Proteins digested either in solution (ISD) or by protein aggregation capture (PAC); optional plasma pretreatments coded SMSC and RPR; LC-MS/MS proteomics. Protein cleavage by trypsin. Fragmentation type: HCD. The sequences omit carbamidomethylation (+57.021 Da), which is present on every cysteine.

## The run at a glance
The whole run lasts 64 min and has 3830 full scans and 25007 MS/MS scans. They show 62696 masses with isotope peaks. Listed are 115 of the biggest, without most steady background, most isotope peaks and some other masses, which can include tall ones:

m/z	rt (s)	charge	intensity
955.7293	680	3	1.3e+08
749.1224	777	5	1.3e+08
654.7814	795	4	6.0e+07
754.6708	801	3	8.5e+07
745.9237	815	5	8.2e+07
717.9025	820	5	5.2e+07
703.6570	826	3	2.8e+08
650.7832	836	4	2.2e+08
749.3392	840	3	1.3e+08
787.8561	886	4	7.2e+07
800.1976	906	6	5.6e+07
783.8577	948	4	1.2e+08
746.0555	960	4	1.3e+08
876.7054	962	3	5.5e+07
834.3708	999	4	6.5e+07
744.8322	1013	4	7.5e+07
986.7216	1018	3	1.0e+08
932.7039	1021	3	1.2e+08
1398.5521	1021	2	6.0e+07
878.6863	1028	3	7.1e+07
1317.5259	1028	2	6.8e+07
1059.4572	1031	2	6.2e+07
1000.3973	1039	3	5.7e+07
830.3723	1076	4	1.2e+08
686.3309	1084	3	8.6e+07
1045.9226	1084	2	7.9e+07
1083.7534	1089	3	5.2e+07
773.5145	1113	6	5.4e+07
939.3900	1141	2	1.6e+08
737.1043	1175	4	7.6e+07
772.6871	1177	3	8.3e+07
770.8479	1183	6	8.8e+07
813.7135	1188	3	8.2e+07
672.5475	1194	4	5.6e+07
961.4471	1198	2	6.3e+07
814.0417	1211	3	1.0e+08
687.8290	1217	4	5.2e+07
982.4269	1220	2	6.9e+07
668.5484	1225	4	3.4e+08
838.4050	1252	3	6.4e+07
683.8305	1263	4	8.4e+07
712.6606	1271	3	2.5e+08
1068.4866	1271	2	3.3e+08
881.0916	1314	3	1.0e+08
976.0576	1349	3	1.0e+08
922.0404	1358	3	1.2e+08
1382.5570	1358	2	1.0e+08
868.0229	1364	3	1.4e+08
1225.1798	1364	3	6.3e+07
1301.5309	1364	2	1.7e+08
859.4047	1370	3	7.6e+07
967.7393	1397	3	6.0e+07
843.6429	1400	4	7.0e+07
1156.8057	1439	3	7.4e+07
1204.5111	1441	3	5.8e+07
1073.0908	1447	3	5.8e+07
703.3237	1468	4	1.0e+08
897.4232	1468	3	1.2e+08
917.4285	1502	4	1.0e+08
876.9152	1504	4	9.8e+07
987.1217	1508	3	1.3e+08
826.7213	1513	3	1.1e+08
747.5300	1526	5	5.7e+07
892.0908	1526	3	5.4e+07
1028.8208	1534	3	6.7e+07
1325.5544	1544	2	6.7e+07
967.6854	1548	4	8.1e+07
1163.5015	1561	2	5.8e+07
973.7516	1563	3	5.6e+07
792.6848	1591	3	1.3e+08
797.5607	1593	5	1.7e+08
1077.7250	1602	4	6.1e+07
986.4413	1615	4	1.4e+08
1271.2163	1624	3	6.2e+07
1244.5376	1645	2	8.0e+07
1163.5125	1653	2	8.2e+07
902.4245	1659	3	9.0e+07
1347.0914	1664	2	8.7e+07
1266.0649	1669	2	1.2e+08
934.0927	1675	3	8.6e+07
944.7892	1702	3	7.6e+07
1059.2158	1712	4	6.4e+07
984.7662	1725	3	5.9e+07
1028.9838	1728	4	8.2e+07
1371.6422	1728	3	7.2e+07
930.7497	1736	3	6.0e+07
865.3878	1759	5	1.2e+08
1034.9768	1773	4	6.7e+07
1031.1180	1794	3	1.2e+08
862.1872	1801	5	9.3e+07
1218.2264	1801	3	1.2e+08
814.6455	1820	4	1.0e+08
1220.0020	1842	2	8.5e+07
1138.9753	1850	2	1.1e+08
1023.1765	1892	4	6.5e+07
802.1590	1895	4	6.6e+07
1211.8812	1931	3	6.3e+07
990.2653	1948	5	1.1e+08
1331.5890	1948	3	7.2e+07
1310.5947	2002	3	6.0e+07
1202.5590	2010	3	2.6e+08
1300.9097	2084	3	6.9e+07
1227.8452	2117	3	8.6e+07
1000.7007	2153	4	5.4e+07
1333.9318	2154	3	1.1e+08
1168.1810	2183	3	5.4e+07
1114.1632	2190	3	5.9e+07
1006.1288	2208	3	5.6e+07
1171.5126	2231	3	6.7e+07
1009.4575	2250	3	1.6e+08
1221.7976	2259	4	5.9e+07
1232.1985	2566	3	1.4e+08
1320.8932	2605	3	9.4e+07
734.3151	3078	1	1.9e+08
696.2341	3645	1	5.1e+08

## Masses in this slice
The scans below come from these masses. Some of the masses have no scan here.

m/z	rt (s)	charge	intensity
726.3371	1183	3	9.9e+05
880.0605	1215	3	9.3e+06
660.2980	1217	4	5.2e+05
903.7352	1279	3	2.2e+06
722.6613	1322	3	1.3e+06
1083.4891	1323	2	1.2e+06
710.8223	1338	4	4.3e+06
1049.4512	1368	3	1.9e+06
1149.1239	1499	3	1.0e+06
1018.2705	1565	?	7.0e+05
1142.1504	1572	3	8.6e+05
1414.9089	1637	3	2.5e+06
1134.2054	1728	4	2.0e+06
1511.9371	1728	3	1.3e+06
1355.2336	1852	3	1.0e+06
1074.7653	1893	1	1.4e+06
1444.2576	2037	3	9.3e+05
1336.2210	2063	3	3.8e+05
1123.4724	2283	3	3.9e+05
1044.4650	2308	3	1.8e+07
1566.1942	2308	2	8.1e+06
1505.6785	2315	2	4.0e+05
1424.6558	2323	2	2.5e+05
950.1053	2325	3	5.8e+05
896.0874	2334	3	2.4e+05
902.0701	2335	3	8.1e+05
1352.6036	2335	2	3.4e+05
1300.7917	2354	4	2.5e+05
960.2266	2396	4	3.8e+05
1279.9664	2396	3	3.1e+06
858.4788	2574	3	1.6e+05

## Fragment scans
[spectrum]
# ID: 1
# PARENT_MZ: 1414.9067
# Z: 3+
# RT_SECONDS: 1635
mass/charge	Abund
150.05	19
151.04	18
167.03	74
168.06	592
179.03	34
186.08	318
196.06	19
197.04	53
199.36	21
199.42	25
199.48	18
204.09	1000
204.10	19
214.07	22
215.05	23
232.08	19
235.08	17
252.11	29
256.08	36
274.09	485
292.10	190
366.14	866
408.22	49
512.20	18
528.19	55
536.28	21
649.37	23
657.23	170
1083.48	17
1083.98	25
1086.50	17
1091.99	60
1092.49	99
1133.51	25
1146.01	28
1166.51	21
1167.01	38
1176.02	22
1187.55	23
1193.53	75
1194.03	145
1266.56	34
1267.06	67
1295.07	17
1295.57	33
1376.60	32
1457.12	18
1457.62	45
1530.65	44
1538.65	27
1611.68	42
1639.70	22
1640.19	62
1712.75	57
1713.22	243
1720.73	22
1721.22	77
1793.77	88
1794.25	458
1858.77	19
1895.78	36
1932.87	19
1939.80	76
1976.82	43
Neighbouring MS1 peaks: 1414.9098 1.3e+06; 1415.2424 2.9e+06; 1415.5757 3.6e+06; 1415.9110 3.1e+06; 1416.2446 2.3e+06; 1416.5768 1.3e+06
Candidate: N(+2059.73)HTCNLQQTCYNLQGGFK (prob. 90%)
Fragment annotation: 408.22 = y4, 536.28 = y5, 649.37 = y6, 1086.50 = y9, 1187.55 = y10, 252.11 = b2, 235.08 = b2-NH3, 168.06 = oxonium HexNAc-2H2O, 186.08 = oxonium HexNAc-H2O, 204.09 = oxonium HexNAc, 274.09 = oxonium NeuAc-H2O, 292.10 = oxonium NeuAc, 366.14 = oxonium HexHexNAc, 512.20 = oxonium HexHexNAcFuc, 528.19 = oxonium Hex2HexNAc, 657.23 = oxonium HexHexNAcNeuAc, 1091.99 = Y0^2, 1193.53 = Y1^2, 1266.56 = Y1+Fuc^2, 1295.07 = Y2^2, 1457.12 = Y4^2, 1092.49 = Y0^2 13C, 1194.03 = Y1^2 13C, 1267.06 = Y1+Fuc^2 13C, 1295.57 = Y2^2 13C, 1457.62 = Y4^2 13C

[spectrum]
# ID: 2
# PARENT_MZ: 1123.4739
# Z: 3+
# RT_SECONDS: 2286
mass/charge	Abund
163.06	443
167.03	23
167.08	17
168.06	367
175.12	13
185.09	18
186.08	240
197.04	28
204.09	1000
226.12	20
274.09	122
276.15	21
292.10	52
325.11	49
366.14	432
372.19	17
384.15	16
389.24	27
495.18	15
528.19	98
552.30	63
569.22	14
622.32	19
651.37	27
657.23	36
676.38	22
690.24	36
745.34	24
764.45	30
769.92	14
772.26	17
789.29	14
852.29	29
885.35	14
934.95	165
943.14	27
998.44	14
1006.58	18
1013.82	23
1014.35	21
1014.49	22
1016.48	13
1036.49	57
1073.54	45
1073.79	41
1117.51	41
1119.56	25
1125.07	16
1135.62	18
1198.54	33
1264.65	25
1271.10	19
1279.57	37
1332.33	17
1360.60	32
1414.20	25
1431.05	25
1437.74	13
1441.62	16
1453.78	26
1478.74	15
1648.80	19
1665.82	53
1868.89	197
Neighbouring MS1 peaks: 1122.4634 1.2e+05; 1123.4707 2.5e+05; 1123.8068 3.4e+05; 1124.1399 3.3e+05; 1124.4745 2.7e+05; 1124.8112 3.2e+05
Candidate: DNATEEEILVYLEK, glycosylated (about 1703 Da of glycan, composition uncertain) (prob. 90%)
Fragment annotation: 276.15 = y2, 389.24 = y3, 552.30 = y4, 651.37 = y5, 764.45 = y6, 1006.58 = y8, 1135.62 = y9, 1264.65 = y10, 789.29 = b7, 384.15 = b4-H2O, 772.26 = b7-NH3, 885.35 = b8-NH3, 168.06 = oxonium HexNAc-2H2O, 186.08 = oxonium HexNAc-H2O, 204.09 = oxonium HexNAc, 366.14 = oxonium HexHexNAc, 528.19 = oxonium Hex2HexNAc, 745.34 = Y3^3, 934.95 = Y1^2, 1036.49 = Y2^2, 1117.51 = Y3^2, 1198.54 = Y4^2, 1279.57 = Y5^2, 1665.82 = Y0, 1868.89 = Y1

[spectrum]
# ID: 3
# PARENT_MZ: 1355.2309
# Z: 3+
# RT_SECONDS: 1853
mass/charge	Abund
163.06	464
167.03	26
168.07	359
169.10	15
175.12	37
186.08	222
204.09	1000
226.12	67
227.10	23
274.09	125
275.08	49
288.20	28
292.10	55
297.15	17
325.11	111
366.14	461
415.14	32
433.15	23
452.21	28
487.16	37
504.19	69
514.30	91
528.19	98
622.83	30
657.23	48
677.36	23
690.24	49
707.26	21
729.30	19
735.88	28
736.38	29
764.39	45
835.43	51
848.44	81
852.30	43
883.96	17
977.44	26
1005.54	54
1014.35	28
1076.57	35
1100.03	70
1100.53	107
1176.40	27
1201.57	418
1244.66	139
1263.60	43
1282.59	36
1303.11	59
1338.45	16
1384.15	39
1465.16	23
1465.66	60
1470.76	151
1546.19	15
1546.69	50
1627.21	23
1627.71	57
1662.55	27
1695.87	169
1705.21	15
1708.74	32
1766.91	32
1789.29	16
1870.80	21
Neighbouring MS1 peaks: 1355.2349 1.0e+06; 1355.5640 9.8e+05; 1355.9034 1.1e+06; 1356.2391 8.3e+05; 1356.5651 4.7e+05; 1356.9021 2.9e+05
Candidate: NCSAAPQPEPAAGLASYPELR with an N-glycan of about 1865 Da, composition not settled (prob. 90%)
Fragment annotation: 175.12 = y1, 288.20 = y2, 514.30 = y4, 677.36 = y5, 764.39 = y6, 835.43 = y7, 1005.54 = y9, 1076.57 = y10, 1244.66 = y12, 622.83 = y12^2, 1470.76 = y14, 735.88 = y14^2, 1695.87 = y16, 848.44 = y16^2, 1766.91 = y17, 883.96 = y17^2, 275.08 = b2, 433.15 = b4, 504.19 = b5, 729.30 = b7, 415.14 = b4-H2O, 487.16 = b5-NH3, 168.07 = oxonium HexNAc-2H2O, 186.08 = oxonium HexNAc-H2O, 204.09 = oxonium HexNAc, 366.14 = oxonium HexHexNAc, 528.19 = oxonium Hex2HexNAc, 1100.03 = Y0^2, 1201.57 = Y1^2, 1303.11 = Y2^2, 1465.16 = Y4^2, 1546.19 = Y5^2, 169.10 = internal-AP, 226.12 = internal-PQ, 227.10 = internal-PE, 297.15 = internal-APQ, 452.21 = internal-PQPE, 736.38 = y14^2 13C, 1100.53 = Y0^2 13C, 1465.66 = Y4^2 13C, 1546.69 = Y5^2 13C

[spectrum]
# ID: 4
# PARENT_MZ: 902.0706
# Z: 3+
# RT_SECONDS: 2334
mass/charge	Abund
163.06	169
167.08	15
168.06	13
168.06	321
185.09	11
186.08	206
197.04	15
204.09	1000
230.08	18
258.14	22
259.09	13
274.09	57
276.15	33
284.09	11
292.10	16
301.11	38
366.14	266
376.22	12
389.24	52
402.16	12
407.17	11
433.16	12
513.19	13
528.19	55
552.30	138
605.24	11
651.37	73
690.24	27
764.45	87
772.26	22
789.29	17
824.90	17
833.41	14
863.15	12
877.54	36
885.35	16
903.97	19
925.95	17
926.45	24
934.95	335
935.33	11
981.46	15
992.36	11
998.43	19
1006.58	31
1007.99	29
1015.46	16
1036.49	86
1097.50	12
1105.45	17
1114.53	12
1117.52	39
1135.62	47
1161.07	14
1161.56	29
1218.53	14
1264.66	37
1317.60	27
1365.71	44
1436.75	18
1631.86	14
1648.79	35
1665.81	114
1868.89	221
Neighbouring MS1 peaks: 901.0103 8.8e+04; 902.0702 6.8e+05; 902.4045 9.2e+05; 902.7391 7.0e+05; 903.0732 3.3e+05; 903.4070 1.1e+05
Candidate: DNATEEEILVYLEK with an N-glycan of about 1038 Da, composition not settled (prob. 90%)
Fragment annotation: 276.15 = y2, 389.24 = y3, 552.30 = y4, 651.37 = y5, 764.45 = y6, 877.54 = y7, 1006.58 = y8, 1135.62 = y9, 1264.66 = y10, 1365.71 = y11, 1436.75 = y12, 230.08 = b2, 301.11 = b3, 402.16 = b4, 789.29 = b7, 1015.46 = b9, 1114.53 = b10, 258.14 = y2-H2O, 284.09 = b3-NH3, 513.19 = b5-H2O, 772.26 = b7-NH3, 885.35 = b8-NH3, 998.43 = b9-NH3, 1097.50 = b10-NH3, 168.06 = oxonium HexNAc-2H2O, 186.08 = oxonium HexNAc-H2O, 204.09 = oxonium HexNAc, 366.14 = oxonium HexHexNAc, 528.19 = oxonium Hex2HexNAc, 833.41 = Y0^2, 934.95 = Y1^2, 1007.99 = Y1+Fuc^2, 1036.49 = Y2^2, 1117.52 = Y3^2, 1665.81 = Y0, 1868.89 = Y1, 259.09 = internal-EE, 376.22 = internal-LVY

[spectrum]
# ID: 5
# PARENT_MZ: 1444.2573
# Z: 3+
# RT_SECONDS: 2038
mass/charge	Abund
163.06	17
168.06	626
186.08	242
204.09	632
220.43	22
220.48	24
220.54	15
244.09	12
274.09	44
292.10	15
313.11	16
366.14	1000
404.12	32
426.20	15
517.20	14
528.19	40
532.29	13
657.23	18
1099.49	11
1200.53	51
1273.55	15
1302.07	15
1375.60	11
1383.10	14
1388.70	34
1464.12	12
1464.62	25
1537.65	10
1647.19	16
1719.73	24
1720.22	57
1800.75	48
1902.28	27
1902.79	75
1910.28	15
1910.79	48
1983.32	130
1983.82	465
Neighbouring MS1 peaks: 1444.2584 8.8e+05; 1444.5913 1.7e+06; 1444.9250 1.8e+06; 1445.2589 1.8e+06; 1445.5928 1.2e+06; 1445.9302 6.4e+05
Candidate: DQCIVDDITYNVNDTFHK, glycosylated (about 2134 Da of glycan, composition uncertain) (prob. 90%)
Fragment annotation: 532.29 = y4, 244.09 = b2, 404.12 = b3, 517.20 = b4, 168.06 = oxonium HexNAc-2H2O, 186.08 = oxonium HexNAc-H2O, 204.09 = oxonium HexNAc, 366.14 = oxonium HexHexNAc, 528.19 = oxonium Hex2HexNAc, 1200.53 = Y1^2, 1273.55 = Y1+Fuc^2, 1302.07 = Y2^2, 1383.10 = Y3^2, 1464.12 = Y4^2, 1464.62 = Y4^2 13C

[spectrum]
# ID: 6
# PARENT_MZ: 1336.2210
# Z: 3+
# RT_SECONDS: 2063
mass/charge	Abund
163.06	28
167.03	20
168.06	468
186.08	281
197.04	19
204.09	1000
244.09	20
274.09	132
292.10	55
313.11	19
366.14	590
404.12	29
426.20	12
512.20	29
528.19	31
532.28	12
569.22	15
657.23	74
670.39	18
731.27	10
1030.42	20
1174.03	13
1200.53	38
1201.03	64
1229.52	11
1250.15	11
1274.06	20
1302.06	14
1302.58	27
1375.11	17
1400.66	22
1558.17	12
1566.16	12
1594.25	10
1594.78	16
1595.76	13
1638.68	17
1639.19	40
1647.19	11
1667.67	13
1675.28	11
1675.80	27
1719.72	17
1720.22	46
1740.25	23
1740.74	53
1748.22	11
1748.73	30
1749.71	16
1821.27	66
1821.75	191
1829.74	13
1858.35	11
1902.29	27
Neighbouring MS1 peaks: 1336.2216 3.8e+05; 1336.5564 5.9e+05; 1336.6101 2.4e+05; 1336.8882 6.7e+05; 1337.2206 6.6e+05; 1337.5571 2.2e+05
Candidate: none found

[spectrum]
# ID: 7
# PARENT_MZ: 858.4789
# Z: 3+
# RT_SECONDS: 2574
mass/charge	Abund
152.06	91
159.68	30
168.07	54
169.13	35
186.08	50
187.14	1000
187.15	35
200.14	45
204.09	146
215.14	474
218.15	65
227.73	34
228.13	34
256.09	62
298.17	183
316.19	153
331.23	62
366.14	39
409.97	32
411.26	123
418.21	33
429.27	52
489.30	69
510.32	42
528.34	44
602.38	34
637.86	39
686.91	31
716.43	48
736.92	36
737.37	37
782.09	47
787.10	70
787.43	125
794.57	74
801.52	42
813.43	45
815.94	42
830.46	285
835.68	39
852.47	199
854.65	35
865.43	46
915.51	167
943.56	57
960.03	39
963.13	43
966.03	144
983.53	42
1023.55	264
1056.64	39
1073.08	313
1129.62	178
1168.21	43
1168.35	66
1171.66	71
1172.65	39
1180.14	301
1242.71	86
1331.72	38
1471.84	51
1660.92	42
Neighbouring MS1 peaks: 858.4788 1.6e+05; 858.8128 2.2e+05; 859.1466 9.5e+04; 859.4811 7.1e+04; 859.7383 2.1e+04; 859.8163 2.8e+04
Candidate: TLTIVDTGIGMTKADLINNLGTIAK (prob. 50%); TLTLVDTGIGMTKADLINNLGTIAK (prob. 50%)
Fragment annotation (best match): 218.15 = y2, 331.23 = y3, 489.30 = y5, 602.38 = y6, 716.43 = y7, 830.46 = y8, 943.56 = y9, 1056.64 = y10, 1171.66 = y11, 1242.71 = y12, 1471.84 = y14, 915.51 = y18^2, 966.03 = y19^2, 1023.55 = y20^2, 1073.08 = y21^2, 1129.62 = y22^2, 1180.14 = y23^2, 787.10 = y23^3, 215.14 = b2, 316.19 = b3, 429.27 = b4, 528.34 = b5, 1331.72 = b13, 815.94 = b16^2, 200.14 = y2-H2O, 813.43 = y8-NH3, 298.17 = b3-H2O, 411.26 = b4-H2O, 510.32 = b5-H2O, 187.14 = a2, 852.47 = prec-H2O^3, 228.13 = internal-IN, 787.43 = y23^3 13C

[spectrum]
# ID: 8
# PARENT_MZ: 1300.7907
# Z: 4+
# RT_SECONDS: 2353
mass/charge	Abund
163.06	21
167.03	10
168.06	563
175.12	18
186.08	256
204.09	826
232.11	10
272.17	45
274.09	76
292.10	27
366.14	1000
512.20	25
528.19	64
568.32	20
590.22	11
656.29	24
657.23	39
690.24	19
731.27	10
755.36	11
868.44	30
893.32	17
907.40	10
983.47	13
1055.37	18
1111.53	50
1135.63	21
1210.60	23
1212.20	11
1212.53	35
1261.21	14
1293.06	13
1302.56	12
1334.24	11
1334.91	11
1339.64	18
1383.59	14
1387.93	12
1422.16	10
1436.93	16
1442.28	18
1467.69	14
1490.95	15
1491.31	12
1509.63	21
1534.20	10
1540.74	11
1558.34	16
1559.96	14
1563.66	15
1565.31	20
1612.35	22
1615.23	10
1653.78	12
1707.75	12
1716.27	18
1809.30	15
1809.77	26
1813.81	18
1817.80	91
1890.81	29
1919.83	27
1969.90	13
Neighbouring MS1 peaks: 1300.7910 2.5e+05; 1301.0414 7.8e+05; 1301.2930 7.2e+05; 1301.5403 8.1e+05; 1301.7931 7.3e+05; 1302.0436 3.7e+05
Candidate: CVSNESQSLDDNLGVCWQEVGADLVCSHPR, glycosylated (about 1769 Da of glycan, composition uncertain) (prob. 90%)
Fragment annotation: 175.12 = y1, 272.17 = y2, 656.29 = y5, 755.36 = y6, 868.44 = y7, 983.47 = y8, 1111.53 = y10, 1210.60 = y11, 1339.64 = y12, 1467.69 = y13, 1653.78 = y14, 1813.81 = y15, 907.40 = y15^2, 1969.90 = y17, 590.22 = b5, 232.11 = a2, 168.06 = oxonium HexNAc-2H2O, 186.08 = oxonium HexNAc-H2O, 204.09 = oxonium HexNAc, 366.14 = oxonium HexHexNAc, 512.20 = oxonium HexHexNAcFuc, 528.19 = oxonium Hex2HexNAc, 1212.20 = Y1^3, 1387.93 = Y4^3, 1817.80 = Y1^2, 1890.81 = Y1+Fuc^2, 1212.53 = Y1^3 13C

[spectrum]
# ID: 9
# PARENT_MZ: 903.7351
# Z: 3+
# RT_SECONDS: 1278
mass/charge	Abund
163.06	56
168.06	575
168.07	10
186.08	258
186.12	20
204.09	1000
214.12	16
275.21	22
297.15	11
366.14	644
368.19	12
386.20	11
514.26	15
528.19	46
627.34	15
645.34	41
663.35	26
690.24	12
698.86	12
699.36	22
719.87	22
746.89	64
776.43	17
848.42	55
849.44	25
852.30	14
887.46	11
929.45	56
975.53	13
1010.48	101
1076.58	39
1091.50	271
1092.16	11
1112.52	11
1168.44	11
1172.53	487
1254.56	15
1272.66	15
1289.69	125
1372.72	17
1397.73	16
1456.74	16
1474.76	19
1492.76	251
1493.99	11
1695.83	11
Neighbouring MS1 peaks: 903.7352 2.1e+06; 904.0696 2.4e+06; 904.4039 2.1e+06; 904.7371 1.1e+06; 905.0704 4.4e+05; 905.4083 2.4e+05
Candidate: N(+1419.50)VTAQICIDKK (prob. 90%)
Fragment annotation: 275.21 = y2, 663.35 = y5, 776.43 = y6, 975.53 = y8, 1076.58 = y9, 214.12 = b2, 386.20 = b4, 514.26 = b5, 627.34 = b6, 887.46 = y7-NH3, 297.15 = b3-H2O, 368.19 = b4-H2O, 186.12 = a2, 168.06 = oxonium HexNAc-2H2O, 186.08 = oxonium HexNAc-H2O, 204.09 = oxonium HexNAc, 366.14 = oxonium HexHexNAc, 528.19 = oxonium Hex2HexNAc, 746.89 = Y1^2, 848.42 = Y2^2, 929.45 = Y3^2, 1010.48 = Y4^2, 1091.50 = Y5^2, 1289.69 = Y0, 1492.76 = Y1, 1695.83 = Y2

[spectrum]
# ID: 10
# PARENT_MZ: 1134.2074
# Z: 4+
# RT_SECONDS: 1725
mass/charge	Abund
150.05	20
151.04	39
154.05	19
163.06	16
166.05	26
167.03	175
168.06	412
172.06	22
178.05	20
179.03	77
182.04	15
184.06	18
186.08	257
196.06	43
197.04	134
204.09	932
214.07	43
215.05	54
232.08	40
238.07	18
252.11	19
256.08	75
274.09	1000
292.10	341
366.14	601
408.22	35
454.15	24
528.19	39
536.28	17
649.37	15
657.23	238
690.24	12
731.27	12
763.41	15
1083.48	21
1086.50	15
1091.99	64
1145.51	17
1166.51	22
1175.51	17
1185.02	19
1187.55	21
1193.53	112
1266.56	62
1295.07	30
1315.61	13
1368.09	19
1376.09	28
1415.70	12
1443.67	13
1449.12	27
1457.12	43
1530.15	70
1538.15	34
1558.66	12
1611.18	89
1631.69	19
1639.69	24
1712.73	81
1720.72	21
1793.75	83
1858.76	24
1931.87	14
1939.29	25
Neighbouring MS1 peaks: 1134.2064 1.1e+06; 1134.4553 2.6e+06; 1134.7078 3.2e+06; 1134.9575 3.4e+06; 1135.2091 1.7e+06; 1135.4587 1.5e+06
Candidate: N(+2350.83)HTCNLQQTCYNLQGGFK (prob. 90%)
Fragment annotation: 408.22 = y4, 536.28 = y5, 649.37 = y6, 763.41 = y7, 1086.50 = y9, 1187.55 = y10, 1315.61 = y11, 1443.67 = y12, 1931.87 = y16, 252.11 = b2, 168.06 = oxonium HexNAc-2H2O, 186.08 = oxonium HexNAc-H2O, 204.09 = oxonium HexNAc, 274.09 = oxonium NeuAc-H2O, 292.10 = oxonium NeuAc, 366.14 = oxonium HexHexNAc, 528.19 = oxonium Hex2HexNAc, 657.23 = oxonium HexHexNAcNeuAc, 1091.99 = Y0^2, 1193.53 = Y1^2, 1266.56 = Y1+Fuc^2, 1295.07 = Y2^2, 1368.09 = Y2+Fuc^2, 1376.09 = Y3^2, 1457.12 = Y4^2, 1538.15 = Y5^2

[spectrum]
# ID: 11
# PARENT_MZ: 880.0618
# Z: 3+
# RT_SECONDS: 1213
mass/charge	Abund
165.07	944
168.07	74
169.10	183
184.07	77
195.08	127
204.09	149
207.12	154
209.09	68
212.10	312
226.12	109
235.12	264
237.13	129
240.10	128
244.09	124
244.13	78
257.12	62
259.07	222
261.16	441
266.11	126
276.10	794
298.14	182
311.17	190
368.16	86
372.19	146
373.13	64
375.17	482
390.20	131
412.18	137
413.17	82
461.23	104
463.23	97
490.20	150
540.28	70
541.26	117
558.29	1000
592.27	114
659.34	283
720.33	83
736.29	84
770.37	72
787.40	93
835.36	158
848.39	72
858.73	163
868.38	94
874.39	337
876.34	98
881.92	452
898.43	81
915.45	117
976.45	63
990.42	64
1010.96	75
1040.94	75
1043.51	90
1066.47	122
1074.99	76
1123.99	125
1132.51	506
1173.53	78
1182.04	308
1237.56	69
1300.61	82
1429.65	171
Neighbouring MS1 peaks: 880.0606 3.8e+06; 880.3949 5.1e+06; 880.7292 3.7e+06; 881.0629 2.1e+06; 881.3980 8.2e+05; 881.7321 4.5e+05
Candidate: M(+15.99)QVDQEEPHVEEQQQQTPAENK (prob. 99%)
Fragment annotation: 261.16 = y2, 390.20 = y3, 461.23 = y4, 558.29 = y5, 659.34 = y6, 787.40 = y7, 915.45 = y8, 1043.51 = y9, 1300.61 = y11, 1429.65 = y12, 881.92 = y15^2, 1010.96 = y17^2, 1074.99 = y18^2, 1132.51 = y19^2, 1182.04 = y20^2, 276.10 = b2, 375.17 = b3, 490.20 = b4, 876.34 = b7, 990.42 = b16^2, 1040.94 = b17^2, 244.13 = y2-NH3, 372.19 = y3-H2O, 540.28 = y5-H2O, 541.26 = y5-NH3, 770.37 = y7-NH3, 898.43 = y8-NH3, 1066.47 = y18-NH3^2, 1123.99 = y19-NH3^2, 1173.53 = y20-NH3^2, 1237.56 = y21-NH3^2, 212.10 = b2-CH4SO, 259.07 = b2-NH3, 311.17 = b3-CH4SO, 858.73 = prec-CH4SO^3, 874.39 = prec-NH3^3, 169.10 = internal-PA, 207.12 = internal-PH-CO, 235.12 = internal-PH, 237.13 = internal-HV, 244.09 = internal-DQ, 257.12 = internal-QQ, 298.14 = internal-PAE, 373.13 = internal-DQE, 412.18 = internal-PAEN, 463.23 = internal-EPHV, 592.27 = internal-PHVEE, 720.33 = internal-PHVEEQ

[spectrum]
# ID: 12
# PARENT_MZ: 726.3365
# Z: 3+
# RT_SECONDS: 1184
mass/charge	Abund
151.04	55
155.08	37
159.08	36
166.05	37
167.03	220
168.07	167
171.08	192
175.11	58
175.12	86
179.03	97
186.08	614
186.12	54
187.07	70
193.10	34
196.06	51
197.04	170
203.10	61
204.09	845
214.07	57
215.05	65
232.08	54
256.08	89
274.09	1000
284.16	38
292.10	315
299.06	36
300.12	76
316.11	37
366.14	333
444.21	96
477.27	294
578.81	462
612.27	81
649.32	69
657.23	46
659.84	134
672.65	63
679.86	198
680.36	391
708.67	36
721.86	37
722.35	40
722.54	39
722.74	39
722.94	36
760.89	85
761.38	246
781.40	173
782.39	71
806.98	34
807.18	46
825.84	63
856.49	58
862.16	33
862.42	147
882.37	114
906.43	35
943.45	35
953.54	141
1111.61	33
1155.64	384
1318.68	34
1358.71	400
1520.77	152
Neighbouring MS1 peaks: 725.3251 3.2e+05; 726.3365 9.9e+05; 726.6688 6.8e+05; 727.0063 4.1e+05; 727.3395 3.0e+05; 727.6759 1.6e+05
Candidate: no peptide assigned

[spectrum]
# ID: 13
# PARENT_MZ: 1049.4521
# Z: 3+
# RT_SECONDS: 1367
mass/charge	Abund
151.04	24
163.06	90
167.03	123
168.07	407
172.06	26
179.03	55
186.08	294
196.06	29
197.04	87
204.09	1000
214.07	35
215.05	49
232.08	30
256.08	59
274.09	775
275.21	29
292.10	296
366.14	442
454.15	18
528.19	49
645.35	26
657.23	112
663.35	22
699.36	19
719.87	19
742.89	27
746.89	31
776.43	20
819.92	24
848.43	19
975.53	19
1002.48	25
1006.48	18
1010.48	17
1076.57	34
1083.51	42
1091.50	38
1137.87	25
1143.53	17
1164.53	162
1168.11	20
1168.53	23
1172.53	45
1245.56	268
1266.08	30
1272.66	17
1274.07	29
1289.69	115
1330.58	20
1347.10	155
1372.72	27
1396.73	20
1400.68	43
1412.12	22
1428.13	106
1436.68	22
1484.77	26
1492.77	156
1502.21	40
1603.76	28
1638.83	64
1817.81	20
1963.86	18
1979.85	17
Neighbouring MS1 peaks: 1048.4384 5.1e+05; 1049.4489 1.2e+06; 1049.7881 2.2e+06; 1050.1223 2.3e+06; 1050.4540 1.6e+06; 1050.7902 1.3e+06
Candidate: N(+1856.66)VTAQICIDKK (prob. 90%)
Fragment annotation: 275.21 = y2, 663.35 = y5, 776.43 = y6, 975.53 = y8, 1076.57 = y9, 168.07 = oxonium HexNAc-2H2O, 186.08 = oxonium HexNAc-H2O, 204.09 = oxonium HexNAc, 274.09 = oxonium NeuAc-H2O, 292.10 = oxonium NeuAc, 366.14 = oxonium HexHexNAc, 528.19 = oxonium Hex2HexNAc, 657.23 = oxonium HexHexNAcNeuAc, 746.89 = Y1^2, 819.92 = Y1+Fuc^2, 848.43 = Y2^2, 1010.48 = Y4^2, 1091.50 = Y5^2, 1289.69 = Y0, 1492.77 = Y1, 1638.83 = Y1+Fuc

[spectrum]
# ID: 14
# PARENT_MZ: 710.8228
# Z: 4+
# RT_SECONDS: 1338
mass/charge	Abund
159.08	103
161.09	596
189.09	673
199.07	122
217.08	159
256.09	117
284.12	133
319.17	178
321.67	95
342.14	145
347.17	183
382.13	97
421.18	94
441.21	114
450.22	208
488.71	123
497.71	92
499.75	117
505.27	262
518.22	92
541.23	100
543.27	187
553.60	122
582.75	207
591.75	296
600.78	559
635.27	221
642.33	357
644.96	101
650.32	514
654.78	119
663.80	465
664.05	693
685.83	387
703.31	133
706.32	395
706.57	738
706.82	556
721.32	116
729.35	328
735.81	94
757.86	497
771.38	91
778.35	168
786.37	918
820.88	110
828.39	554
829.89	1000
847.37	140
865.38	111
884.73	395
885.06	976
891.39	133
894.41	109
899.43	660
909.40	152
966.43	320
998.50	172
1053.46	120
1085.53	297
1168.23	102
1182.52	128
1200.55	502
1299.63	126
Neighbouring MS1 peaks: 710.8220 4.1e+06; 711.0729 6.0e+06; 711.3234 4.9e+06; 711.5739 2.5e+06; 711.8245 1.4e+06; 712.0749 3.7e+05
Candidate: TSPADHGGSVGSESGGSAVDSVAGEHSVSGR (prob. 99%)
Fragment annotation: 319.17 = y3, 505.27 = y5, 642.33 = y6, 321.67 = y6^2, 828.39 = y8, 899.43 = y9, 450.22 = y9^2, 998.50 = y10, 499.75 = y10^2, 1085.53 = y11, 543.27 = y11^2, 1200.55 = y12, 600.78 = y12^2, 1299.63 = y13, 650.32 = y13^2, 685.83 = y14^2, 729.35 = y15^2, 757.86 = y16^2, 786.37 = y17^2, 829.89 = y18^2, 553.60 = y18^3, 894.41 = y19^2, 884.73 = y29^3, 663.80 = y29^4, 189.09 = b2, 909.40 = b10, 966.43 = b11, 1053.46 = b12, 591.75 = b13^2, 635.27 = b14^2, 735.81 = b17^2, 441.21 = y9-H2O^2, 820.88 = y18-H2O^2, 891.39 = b10-H2O, 518.22 = b12-H2O^2, 582.75 = b13-H2O^2, 654.78 = b15-H2O^2, 161.09 = a2, 706.32 = prec-H2O^4, 706.57 = prec-NH3^4, 159.08 = internal-SA, 199.07 = internal-SE-H2O, 217.08 = internal-SE, 284.12 = internal-PAD, 421.18 = internal-PADH, 664.05 = y29^4 13C, 706.82 = prec-NH3^4 13C, 885.06 = y29^3 13C

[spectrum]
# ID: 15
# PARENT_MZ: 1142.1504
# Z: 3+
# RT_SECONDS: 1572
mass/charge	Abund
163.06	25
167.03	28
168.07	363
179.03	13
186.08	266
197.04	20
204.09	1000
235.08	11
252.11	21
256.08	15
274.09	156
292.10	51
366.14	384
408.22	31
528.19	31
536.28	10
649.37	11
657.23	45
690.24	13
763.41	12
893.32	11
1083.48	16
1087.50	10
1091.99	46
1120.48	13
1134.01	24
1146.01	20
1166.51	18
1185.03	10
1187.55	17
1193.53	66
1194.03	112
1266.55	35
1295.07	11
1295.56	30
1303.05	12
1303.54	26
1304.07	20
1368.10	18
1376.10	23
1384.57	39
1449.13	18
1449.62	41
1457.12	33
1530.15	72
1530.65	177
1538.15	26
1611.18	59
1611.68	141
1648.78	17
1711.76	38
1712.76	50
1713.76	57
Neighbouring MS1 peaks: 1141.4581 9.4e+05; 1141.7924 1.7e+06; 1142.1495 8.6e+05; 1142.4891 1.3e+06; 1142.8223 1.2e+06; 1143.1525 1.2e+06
Candidate: NHTCNLQQTCYNLQGGFK carrying about 1241 Da of N-glycan of unsettled composition (prob. 90%)
Fragment annotation: 408.22 = y4, 536.28 = y5, 649.37 = y6, 763.41 = y7, 1187.55 = y10, 252.11 = b2, 235.08 = b2-NH3, 168.07 = oxonium HexNAc-2H2O, 186.08 = oxonium HexNAc-H2O, 204.09 = oxonium HexNAc, 366.14 = oxonium HexHexNAc, 528.19 = oxonium Hex2HexNAc, 1091.99 = Y0^2, 1193.53 = Y1^2, 1266.55 = Y1+Fuc^2, 1295.07 = Y2^2, 1368.10 = Y2+Fuc^2, 1376.10 = Y3^2, 1457.12 = Y4^2, 1538.15 = Y5^2, 1194.03 = Y1^2 13C, 1295.56 = Y2^2 13C

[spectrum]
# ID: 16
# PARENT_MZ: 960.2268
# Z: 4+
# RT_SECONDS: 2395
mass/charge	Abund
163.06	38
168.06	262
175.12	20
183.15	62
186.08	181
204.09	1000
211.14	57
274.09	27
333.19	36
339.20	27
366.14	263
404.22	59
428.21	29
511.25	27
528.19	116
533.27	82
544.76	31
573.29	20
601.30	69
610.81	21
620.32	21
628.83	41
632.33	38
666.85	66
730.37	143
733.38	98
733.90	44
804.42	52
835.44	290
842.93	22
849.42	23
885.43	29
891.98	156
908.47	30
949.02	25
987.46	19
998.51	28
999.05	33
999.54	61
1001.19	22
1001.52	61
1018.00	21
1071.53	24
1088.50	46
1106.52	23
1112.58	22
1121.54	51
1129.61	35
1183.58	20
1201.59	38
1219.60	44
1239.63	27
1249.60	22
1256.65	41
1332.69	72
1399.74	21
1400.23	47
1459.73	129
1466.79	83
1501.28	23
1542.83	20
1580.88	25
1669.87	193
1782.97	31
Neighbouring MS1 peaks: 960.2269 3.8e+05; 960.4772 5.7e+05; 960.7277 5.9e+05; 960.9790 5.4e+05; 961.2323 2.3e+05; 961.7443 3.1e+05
Candidate: EANLTSSVTILPLPLQNATVEAGTR, glycosylated (about 1241 Da of glycan, composition uncertain), taking the precursor as the M+1 isotope peak (prob. 90%)
Fragment annotation: 175.12 = y1, 333.19 = y3, 404.22 = y4, 533.27 = y5, 632.33 = y6, 733.38 = y7, 804.42 = y8, 1256.65 = y12, 628.83 = y12^2, 1466.79 = y14, 733.90 = y14^2, 428.21 = b4, 1129.61 = b11, 1239.63 = y12-NH3, 620.32 = y12-NH3^2, 511.25 = b5-H2O, 885.43 = b9-H2O, 998.51 = b10-H2O, 1112.58 = b11-NH3, 168.06 = oxonium HexNAc-2H2O, 186.08 = oxonium HexNAc-H2O, 204.09 = oxonium HexNAc, 366.14 = oxonium HexHexNAc, 528.19 = oxonium Hex2HexNAc, 1001.19 = Y2^3, 1399.74 = Y1^2, 1501.28 = Y2^2, 183.15 = internal-LP-CO, 211.14 = internal-LP, 339.20 = internal-PLQ, 1001.52 = Y2^3 13C

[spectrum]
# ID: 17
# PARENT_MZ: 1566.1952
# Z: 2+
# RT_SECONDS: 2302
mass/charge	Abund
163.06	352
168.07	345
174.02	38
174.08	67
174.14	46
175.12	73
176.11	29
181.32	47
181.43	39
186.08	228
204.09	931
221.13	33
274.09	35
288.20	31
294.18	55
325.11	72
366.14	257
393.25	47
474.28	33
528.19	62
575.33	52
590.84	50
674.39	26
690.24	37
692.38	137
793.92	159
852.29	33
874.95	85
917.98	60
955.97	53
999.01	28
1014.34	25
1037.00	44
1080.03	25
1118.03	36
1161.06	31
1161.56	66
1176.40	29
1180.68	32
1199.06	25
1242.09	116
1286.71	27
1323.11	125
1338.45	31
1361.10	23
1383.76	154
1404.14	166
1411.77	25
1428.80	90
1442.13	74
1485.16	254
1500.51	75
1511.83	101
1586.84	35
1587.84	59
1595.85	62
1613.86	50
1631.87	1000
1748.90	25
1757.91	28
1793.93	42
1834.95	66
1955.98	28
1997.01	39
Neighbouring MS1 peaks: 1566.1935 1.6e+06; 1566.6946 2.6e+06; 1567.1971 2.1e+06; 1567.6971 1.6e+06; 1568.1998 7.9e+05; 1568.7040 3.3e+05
Candidate: FTPPVVN(+1702.58)VTWLR (prob. 90%)
Fragment annotation: 175.12 = y1, 288.20 = y2, 474.28 = y3, 575.33 = y4, 674.39 = y5, 1180.68 = y10, 590.84 = y10^2, 221.13 = a2, 168.07 = oxonium HexNAc-2H2O, 186.08 = oxonium HexNAc-H2O, 204.09 = oxonium HexNAc, 366.14 = oxonium HexHexNAc, 528.19 = oxonium Hex2HexNAc, 917.98 = Y2^2, 999.01 = Y3^2, 1080.03 = Y4^2, 1161.06 = Y5^2, 1428.80 = Y0, 1631.87 = Y1, 1834.95 = Y2, 1997.01 = Y3, 294.18 = internal-PPV, 393.25 = internal-PPVV, 1161.56 = Y5^2 13C

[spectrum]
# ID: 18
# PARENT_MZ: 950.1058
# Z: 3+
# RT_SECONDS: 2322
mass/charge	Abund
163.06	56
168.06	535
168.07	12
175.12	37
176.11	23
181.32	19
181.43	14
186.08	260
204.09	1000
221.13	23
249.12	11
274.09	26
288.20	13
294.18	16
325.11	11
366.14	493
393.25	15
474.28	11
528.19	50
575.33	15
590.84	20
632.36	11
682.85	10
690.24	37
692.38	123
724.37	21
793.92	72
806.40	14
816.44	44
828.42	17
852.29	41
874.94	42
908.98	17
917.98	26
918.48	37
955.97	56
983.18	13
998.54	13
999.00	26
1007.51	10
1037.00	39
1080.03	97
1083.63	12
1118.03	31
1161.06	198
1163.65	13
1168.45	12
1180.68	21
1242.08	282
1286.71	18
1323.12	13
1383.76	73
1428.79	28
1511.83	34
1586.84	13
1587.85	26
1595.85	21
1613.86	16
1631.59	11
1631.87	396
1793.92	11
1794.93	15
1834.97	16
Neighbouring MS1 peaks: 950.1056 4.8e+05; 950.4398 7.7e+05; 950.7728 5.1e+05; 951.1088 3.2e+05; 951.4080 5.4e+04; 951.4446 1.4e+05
Candidate: FTPPVVN(+1419.50)VTWLR (prob. 90%)
Fragment annotation: 175.12 = y1, 288.20 = y2, 474.28 = y3, 575.33 = y4, 1083.63 = y9, 1180.68 = y10, 590.84 = y10^2, 249.12 = b2, 1163.65 = y10-NH3, 632.36 = y11-H2O^2, 221.13 = a2, 168.06 = oxonium HexNAc-2H2O, 186.08 = oxonium HexNAc-H2O, 204.09 = oxonium HexNAc, 366.14 = oxonium HexHexNAc, 528.19 = oxonium Hex2HexNAc, 816.44 = Y1^2, 917.98 = Y2^2, 999.00 = Y3^2, 1080.03 = Y4^2, 1161.06 = Y5^2, 1428.79 = Y0, 1631.87 = Y1, 1834.97 = Y2, 294.18 = internal-PPV, 393.25 = internal-PPVV, 918.48 = Y2^2 13C

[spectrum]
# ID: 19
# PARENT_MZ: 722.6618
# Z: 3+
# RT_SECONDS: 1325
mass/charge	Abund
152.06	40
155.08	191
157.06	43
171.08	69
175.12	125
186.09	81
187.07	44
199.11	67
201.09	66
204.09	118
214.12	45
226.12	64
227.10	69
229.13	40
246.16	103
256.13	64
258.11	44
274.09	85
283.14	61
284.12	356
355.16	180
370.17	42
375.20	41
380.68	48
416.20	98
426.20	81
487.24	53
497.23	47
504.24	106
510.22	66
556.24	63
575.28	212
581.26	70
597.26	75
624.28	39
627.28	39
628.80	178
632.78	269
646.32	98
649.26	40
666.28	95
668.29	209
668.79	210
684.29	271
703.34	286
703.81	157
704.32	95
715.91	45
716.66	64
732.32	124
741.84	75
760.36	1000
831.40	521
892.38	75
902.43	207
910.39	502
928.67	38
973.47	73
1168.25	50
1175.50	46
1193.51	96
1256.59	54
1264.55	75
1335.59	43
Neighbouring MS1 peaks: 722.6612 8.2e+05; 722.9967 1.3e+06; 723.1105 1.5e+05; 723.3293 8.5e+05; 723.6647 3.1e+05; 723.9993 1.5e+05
Candidate: GPGASGEQPEPGEAAAGGAAEEAR (prob. 98%)
Fragment annotation: 175.12 = y1, 246.16 = y2, 375.20 = y3, 504.24 = y4, 575.28 = y5, 646.32 = y6, 703.34 = y7, 760.36 = y8, 380.68 = y8^2, 831.40 = y9, 416.20 = y9^2, 902.43 = y10, 973.47 = y11, 487.24 = y11^2, 1256.59 = y14, 628.80 = y14^2, 741.84 = y16^2, 155.08 = b2, 283.14 = b4, 370.17 = b5, 556.24 = b7, 684.29 = b8, 910.39 = b10, 1193.51 = b13, 1264.55 = b14, 1335.59 = b15, 229.13 = y2-NH3, 666.28 = b8-H2O, 892.38 = b10-H2O, 1175.50 = b13-H2O, 716.66 = prec-H2O^3, 186.09 = internal-AGG, 187.07 = internal-GE, 199.11 = internal-PE-CO, 201.09 = internal-EA, 214.12 = internal-AAA, 226.12 = internal-QP, 227.10 = internal-PE, 258.11 = internal-EQ, 284.12 = internal-EPG, 355.16 = internal-EQP, 426.20 = internal-PGEAA, 497.23 = internal-PGEAAA, 510.22 = internal-PEPGE, 581.26 = internal-PEPGEA

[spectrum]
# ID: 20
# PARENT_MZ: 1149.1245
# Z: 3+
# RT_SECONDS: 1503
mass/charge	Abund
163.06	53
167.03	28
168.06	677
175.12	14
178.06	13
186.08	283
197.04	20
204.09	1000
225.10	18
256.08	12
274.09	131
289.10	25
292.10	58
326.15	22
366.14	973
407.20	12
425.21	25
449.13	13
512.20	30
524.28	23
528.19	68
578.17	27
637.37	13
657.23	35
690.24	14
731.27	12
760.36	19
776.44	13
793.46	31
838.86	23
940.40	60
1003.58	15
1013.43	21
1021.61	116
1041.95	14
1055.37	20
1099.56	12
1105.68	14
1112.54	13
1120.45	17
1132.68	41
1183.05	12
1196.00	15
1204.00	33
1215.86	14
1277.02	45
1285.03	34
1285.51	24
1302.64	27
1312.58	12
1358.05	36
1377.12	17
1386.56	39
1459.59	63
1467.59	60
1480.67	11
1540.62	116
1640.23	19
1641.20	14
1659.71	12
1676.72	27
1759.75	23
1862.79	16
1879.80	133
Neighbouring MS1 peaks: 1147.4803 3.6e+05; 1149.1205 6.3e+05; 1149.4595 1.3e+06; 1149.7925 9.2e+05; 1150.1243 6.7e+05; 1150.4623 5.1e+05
Candidate: CQCEPGFQLGPNNR plus an N-glycan near 1769 Da; its composition is open (prob. 90%)
Fragment annotation: 175.12 = y1, 1099.56 = y10, 289.10 = b2, 449.13 = b3, 578.17 = b4, 1120.45 = b9, 168.06 = oxonium HexNAc-2H2O, 186.08 = oxonium HexNAc-H2O, 204.09 = oxonium HexNAc, 366.14 = oxonium HexHexNAc, 512.20 = oxonium HexHexNAcFuc, 528.19 = oxonium Hex2HexNAc, 838.86 = Y0^2, 940.40 = Y1^2, 1013.43 = Y1+Fuc^2, 1041.95 = Y2^2, 1204.00 = Y4^2, 1285.03 = Y5^2, 1676.72 = Y0, 1879.80 = Y1, 326.15 = internal-PNN

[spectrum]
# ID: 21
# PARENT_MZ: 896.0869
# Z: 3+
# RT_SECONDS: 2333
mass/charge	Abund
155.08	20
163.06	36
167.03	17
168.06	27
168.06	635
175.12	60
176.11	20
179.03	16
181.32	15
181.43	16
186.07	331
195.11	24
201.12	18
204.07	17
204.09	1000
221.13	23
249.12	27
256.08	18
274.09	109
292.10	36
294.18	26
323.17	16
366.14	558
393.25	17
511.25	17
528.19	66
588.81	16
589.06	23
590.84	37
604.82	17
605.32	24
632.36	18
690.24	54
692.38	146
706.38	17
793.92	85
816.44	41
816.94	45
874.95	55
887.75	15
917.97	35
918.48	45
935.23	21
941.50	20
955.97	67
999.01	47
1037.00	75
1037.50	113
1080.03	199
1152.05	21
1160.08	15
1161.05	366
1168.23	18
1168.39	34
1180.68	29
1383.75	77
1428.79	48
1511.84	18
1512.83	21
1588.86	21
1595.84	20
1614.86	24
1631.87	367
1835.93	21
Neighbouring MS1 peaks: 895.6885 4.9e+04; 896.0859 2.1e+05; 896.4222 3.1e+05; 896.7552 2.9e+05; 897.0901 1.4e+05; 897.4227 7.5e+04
Candidate: unknown

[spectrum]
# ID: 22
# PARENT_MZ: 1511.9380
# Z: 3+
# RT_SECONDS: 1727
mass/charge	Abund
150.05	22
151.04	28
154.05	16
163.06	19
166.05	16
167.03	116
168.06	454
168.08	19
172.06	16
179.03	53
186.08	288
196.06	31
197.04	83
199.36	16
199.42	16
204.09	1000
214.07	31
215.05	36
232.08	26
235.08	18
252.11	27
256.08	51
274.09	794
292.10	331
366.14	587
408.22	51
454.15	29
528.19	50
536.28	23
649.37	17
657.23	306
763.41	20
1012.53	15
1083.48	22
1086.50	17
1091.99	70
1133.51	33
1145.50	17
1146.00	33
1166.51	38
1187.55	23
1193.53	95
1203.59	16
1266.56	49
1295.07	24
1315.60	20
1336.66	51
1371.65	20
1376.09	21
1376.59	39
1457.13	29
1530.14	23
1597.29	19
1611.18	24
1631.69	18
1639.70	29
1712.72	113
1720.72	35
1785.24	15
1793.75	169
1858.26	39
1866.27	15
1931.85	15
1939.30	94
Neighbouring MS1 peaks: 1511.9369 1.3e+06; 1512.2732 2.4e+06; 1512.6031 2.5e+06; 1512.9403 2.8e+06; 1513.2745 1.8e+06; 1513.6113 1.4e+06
Candidate: N(+2350.83)HTCNLQQTCYNLQGGFK (prob. 90%)
Fragment annotation: 408.22 = y4, 536.28 = y5, 649.37 = y6, 763.41 = y7, 1086.50 = y9, 1187.55 = y10, 1315.60 = y11, 252.11 = b2, 235.08 = b2-NH3, 168.06 = oxonium HexNAc-2H2O, 186.08 = oxonium HexNAc-H2O, 204.09 = oxonium HexNAc, 274.09 = oxonium NeuAc-H2O, 292.10 = oxonium NeuAc, 366.14 = oxonium HexHexNAc, 528.19 = oxonium Hex2HexNAc, 657.23 = oxonium HexHexNAcNeuAc, 1091.99 = Y0^2, 1193.53 = Y1^2, 1266.56 = Y1+Fuc^2, 1295.07 = Y2^2, 1376.09 = Y3^2, 1457.13 = Y4^2, 1376.59 = Y3^2 13C

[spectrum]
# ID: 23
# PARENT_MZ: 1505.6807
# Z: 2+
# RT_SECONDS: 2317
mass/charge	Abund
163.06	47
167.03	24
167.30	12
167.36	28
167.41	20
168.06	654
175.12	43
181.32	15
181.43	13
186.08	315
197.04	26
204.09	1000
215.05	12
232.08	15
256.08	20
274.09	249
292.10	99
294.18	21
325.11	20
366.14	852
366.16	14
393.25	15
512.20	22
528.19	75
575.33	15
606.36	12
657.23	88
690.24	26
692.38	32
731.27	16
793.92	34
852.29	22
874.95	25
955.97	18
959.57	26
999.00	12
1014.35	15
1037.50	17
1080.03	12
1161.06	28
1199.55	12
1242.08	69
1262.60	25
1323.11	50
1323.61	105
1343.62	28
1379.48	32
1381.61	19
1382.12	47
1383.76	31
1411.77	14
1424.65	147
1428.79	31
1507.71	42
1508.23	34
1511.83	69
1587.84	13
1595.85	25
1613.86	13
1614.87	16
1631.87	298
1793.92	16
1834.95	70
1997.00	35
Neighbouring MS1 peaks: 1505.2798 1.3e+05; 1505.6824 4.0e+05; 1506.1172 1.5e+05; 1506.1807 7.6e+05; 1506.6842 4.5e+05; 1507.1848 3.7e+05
Candidate: no reliable match

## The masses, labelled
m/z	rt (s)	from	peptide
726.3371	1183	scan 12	unknown
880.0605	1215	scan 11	M(+15.99)QVDQEEPHVEEQQQQTPAENK
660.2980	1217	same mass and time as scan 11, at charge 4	M(+15.99)QVDQEEPHVEEQQQQTPAENK
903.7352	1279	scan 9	N(+1419.50)VTAQICIDKK
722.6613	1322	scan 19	GPGASGEQPEPGEAAAGGAAEEAR
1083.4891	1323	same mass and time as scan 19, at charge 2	GPGASGEQPEPGEAAAGGAAEEAR
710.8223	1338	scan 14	TSPADHGGSVGSESGGSAVDSVAGEHSVSGR
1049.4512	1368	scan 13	N(+1856.66)VTAQICIDKK
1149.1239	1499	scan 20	CQCEPGFQLGPNNR, glycosylated (about 1769 Da of glycan, composition uncertain)
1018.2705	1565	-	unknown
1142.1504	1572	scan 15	NHTCNLQQTCYNLQGGFK plus an N-glycan near 1241 Da; its composition is open
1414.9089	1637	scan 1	N(+2059.73)HTCNLQQTCYNLQGGFK
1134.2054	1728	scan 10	N(+2350.83)HTCNLQQTCYNLQGGFK
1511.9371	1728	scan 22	N(+2350.83)HTCNLQQTCYNLQGGFK
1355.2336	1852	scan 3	NCSAAPQPEPAAGLASYPELR plus an N-glycan near 1865 Da; its composition is open
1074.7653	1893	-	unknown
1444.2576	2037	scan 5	DQCIVDDITYNVNDTFHK plus an N-glycan near 2134 Da; its composition is open
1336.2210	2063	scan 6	unknown
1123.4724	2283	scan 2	DNATEEEILVYLEK plus an N-glycan near 1703 Da; its composition is open
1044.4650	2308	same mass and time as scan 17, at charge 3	FTPPVVN(+1702.58)VTWLR
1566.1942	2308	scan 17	FTPPVVN(+1702.58)VTWLR
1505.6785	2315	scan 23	unknown
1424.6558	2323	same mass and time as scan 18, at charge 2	FTPPVVN(+1419.50)VTWLR
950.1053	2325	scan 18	FTPPVVN(+1419.50)VTWLR
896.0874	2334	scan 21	unknown
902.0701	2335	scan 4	DNATEEEILVYLEK with an N-glycan of about 1038 Da, composition not settled
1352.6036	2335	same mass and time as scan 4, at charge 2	DNATEEEILVYLEK with an N-glycan of about 1038 Da, composition not settled
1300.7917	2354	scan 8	CVSNESQSLDDNLGVCWQEVGADLVCSHPR with an N-glycan of about 1769 Da, composition not settled
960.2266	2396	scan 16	EANLTSSVTILPLPLQNATVEAGTR, glycosylated (about 1241 Da of glycan, composition uncertain), taking the precursor as the M+1 isotope peak
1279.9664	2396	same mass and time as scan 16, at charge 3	EANLTSSVTILPLPLQNATVEAGTR carrying about 1241 Da of N-glycan of unsettled composition, taking the precursor as the M+1 isotope peak
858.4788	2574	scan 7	TLTIVDTGIGMTKADLINNLGTIAK (I or L uncertain)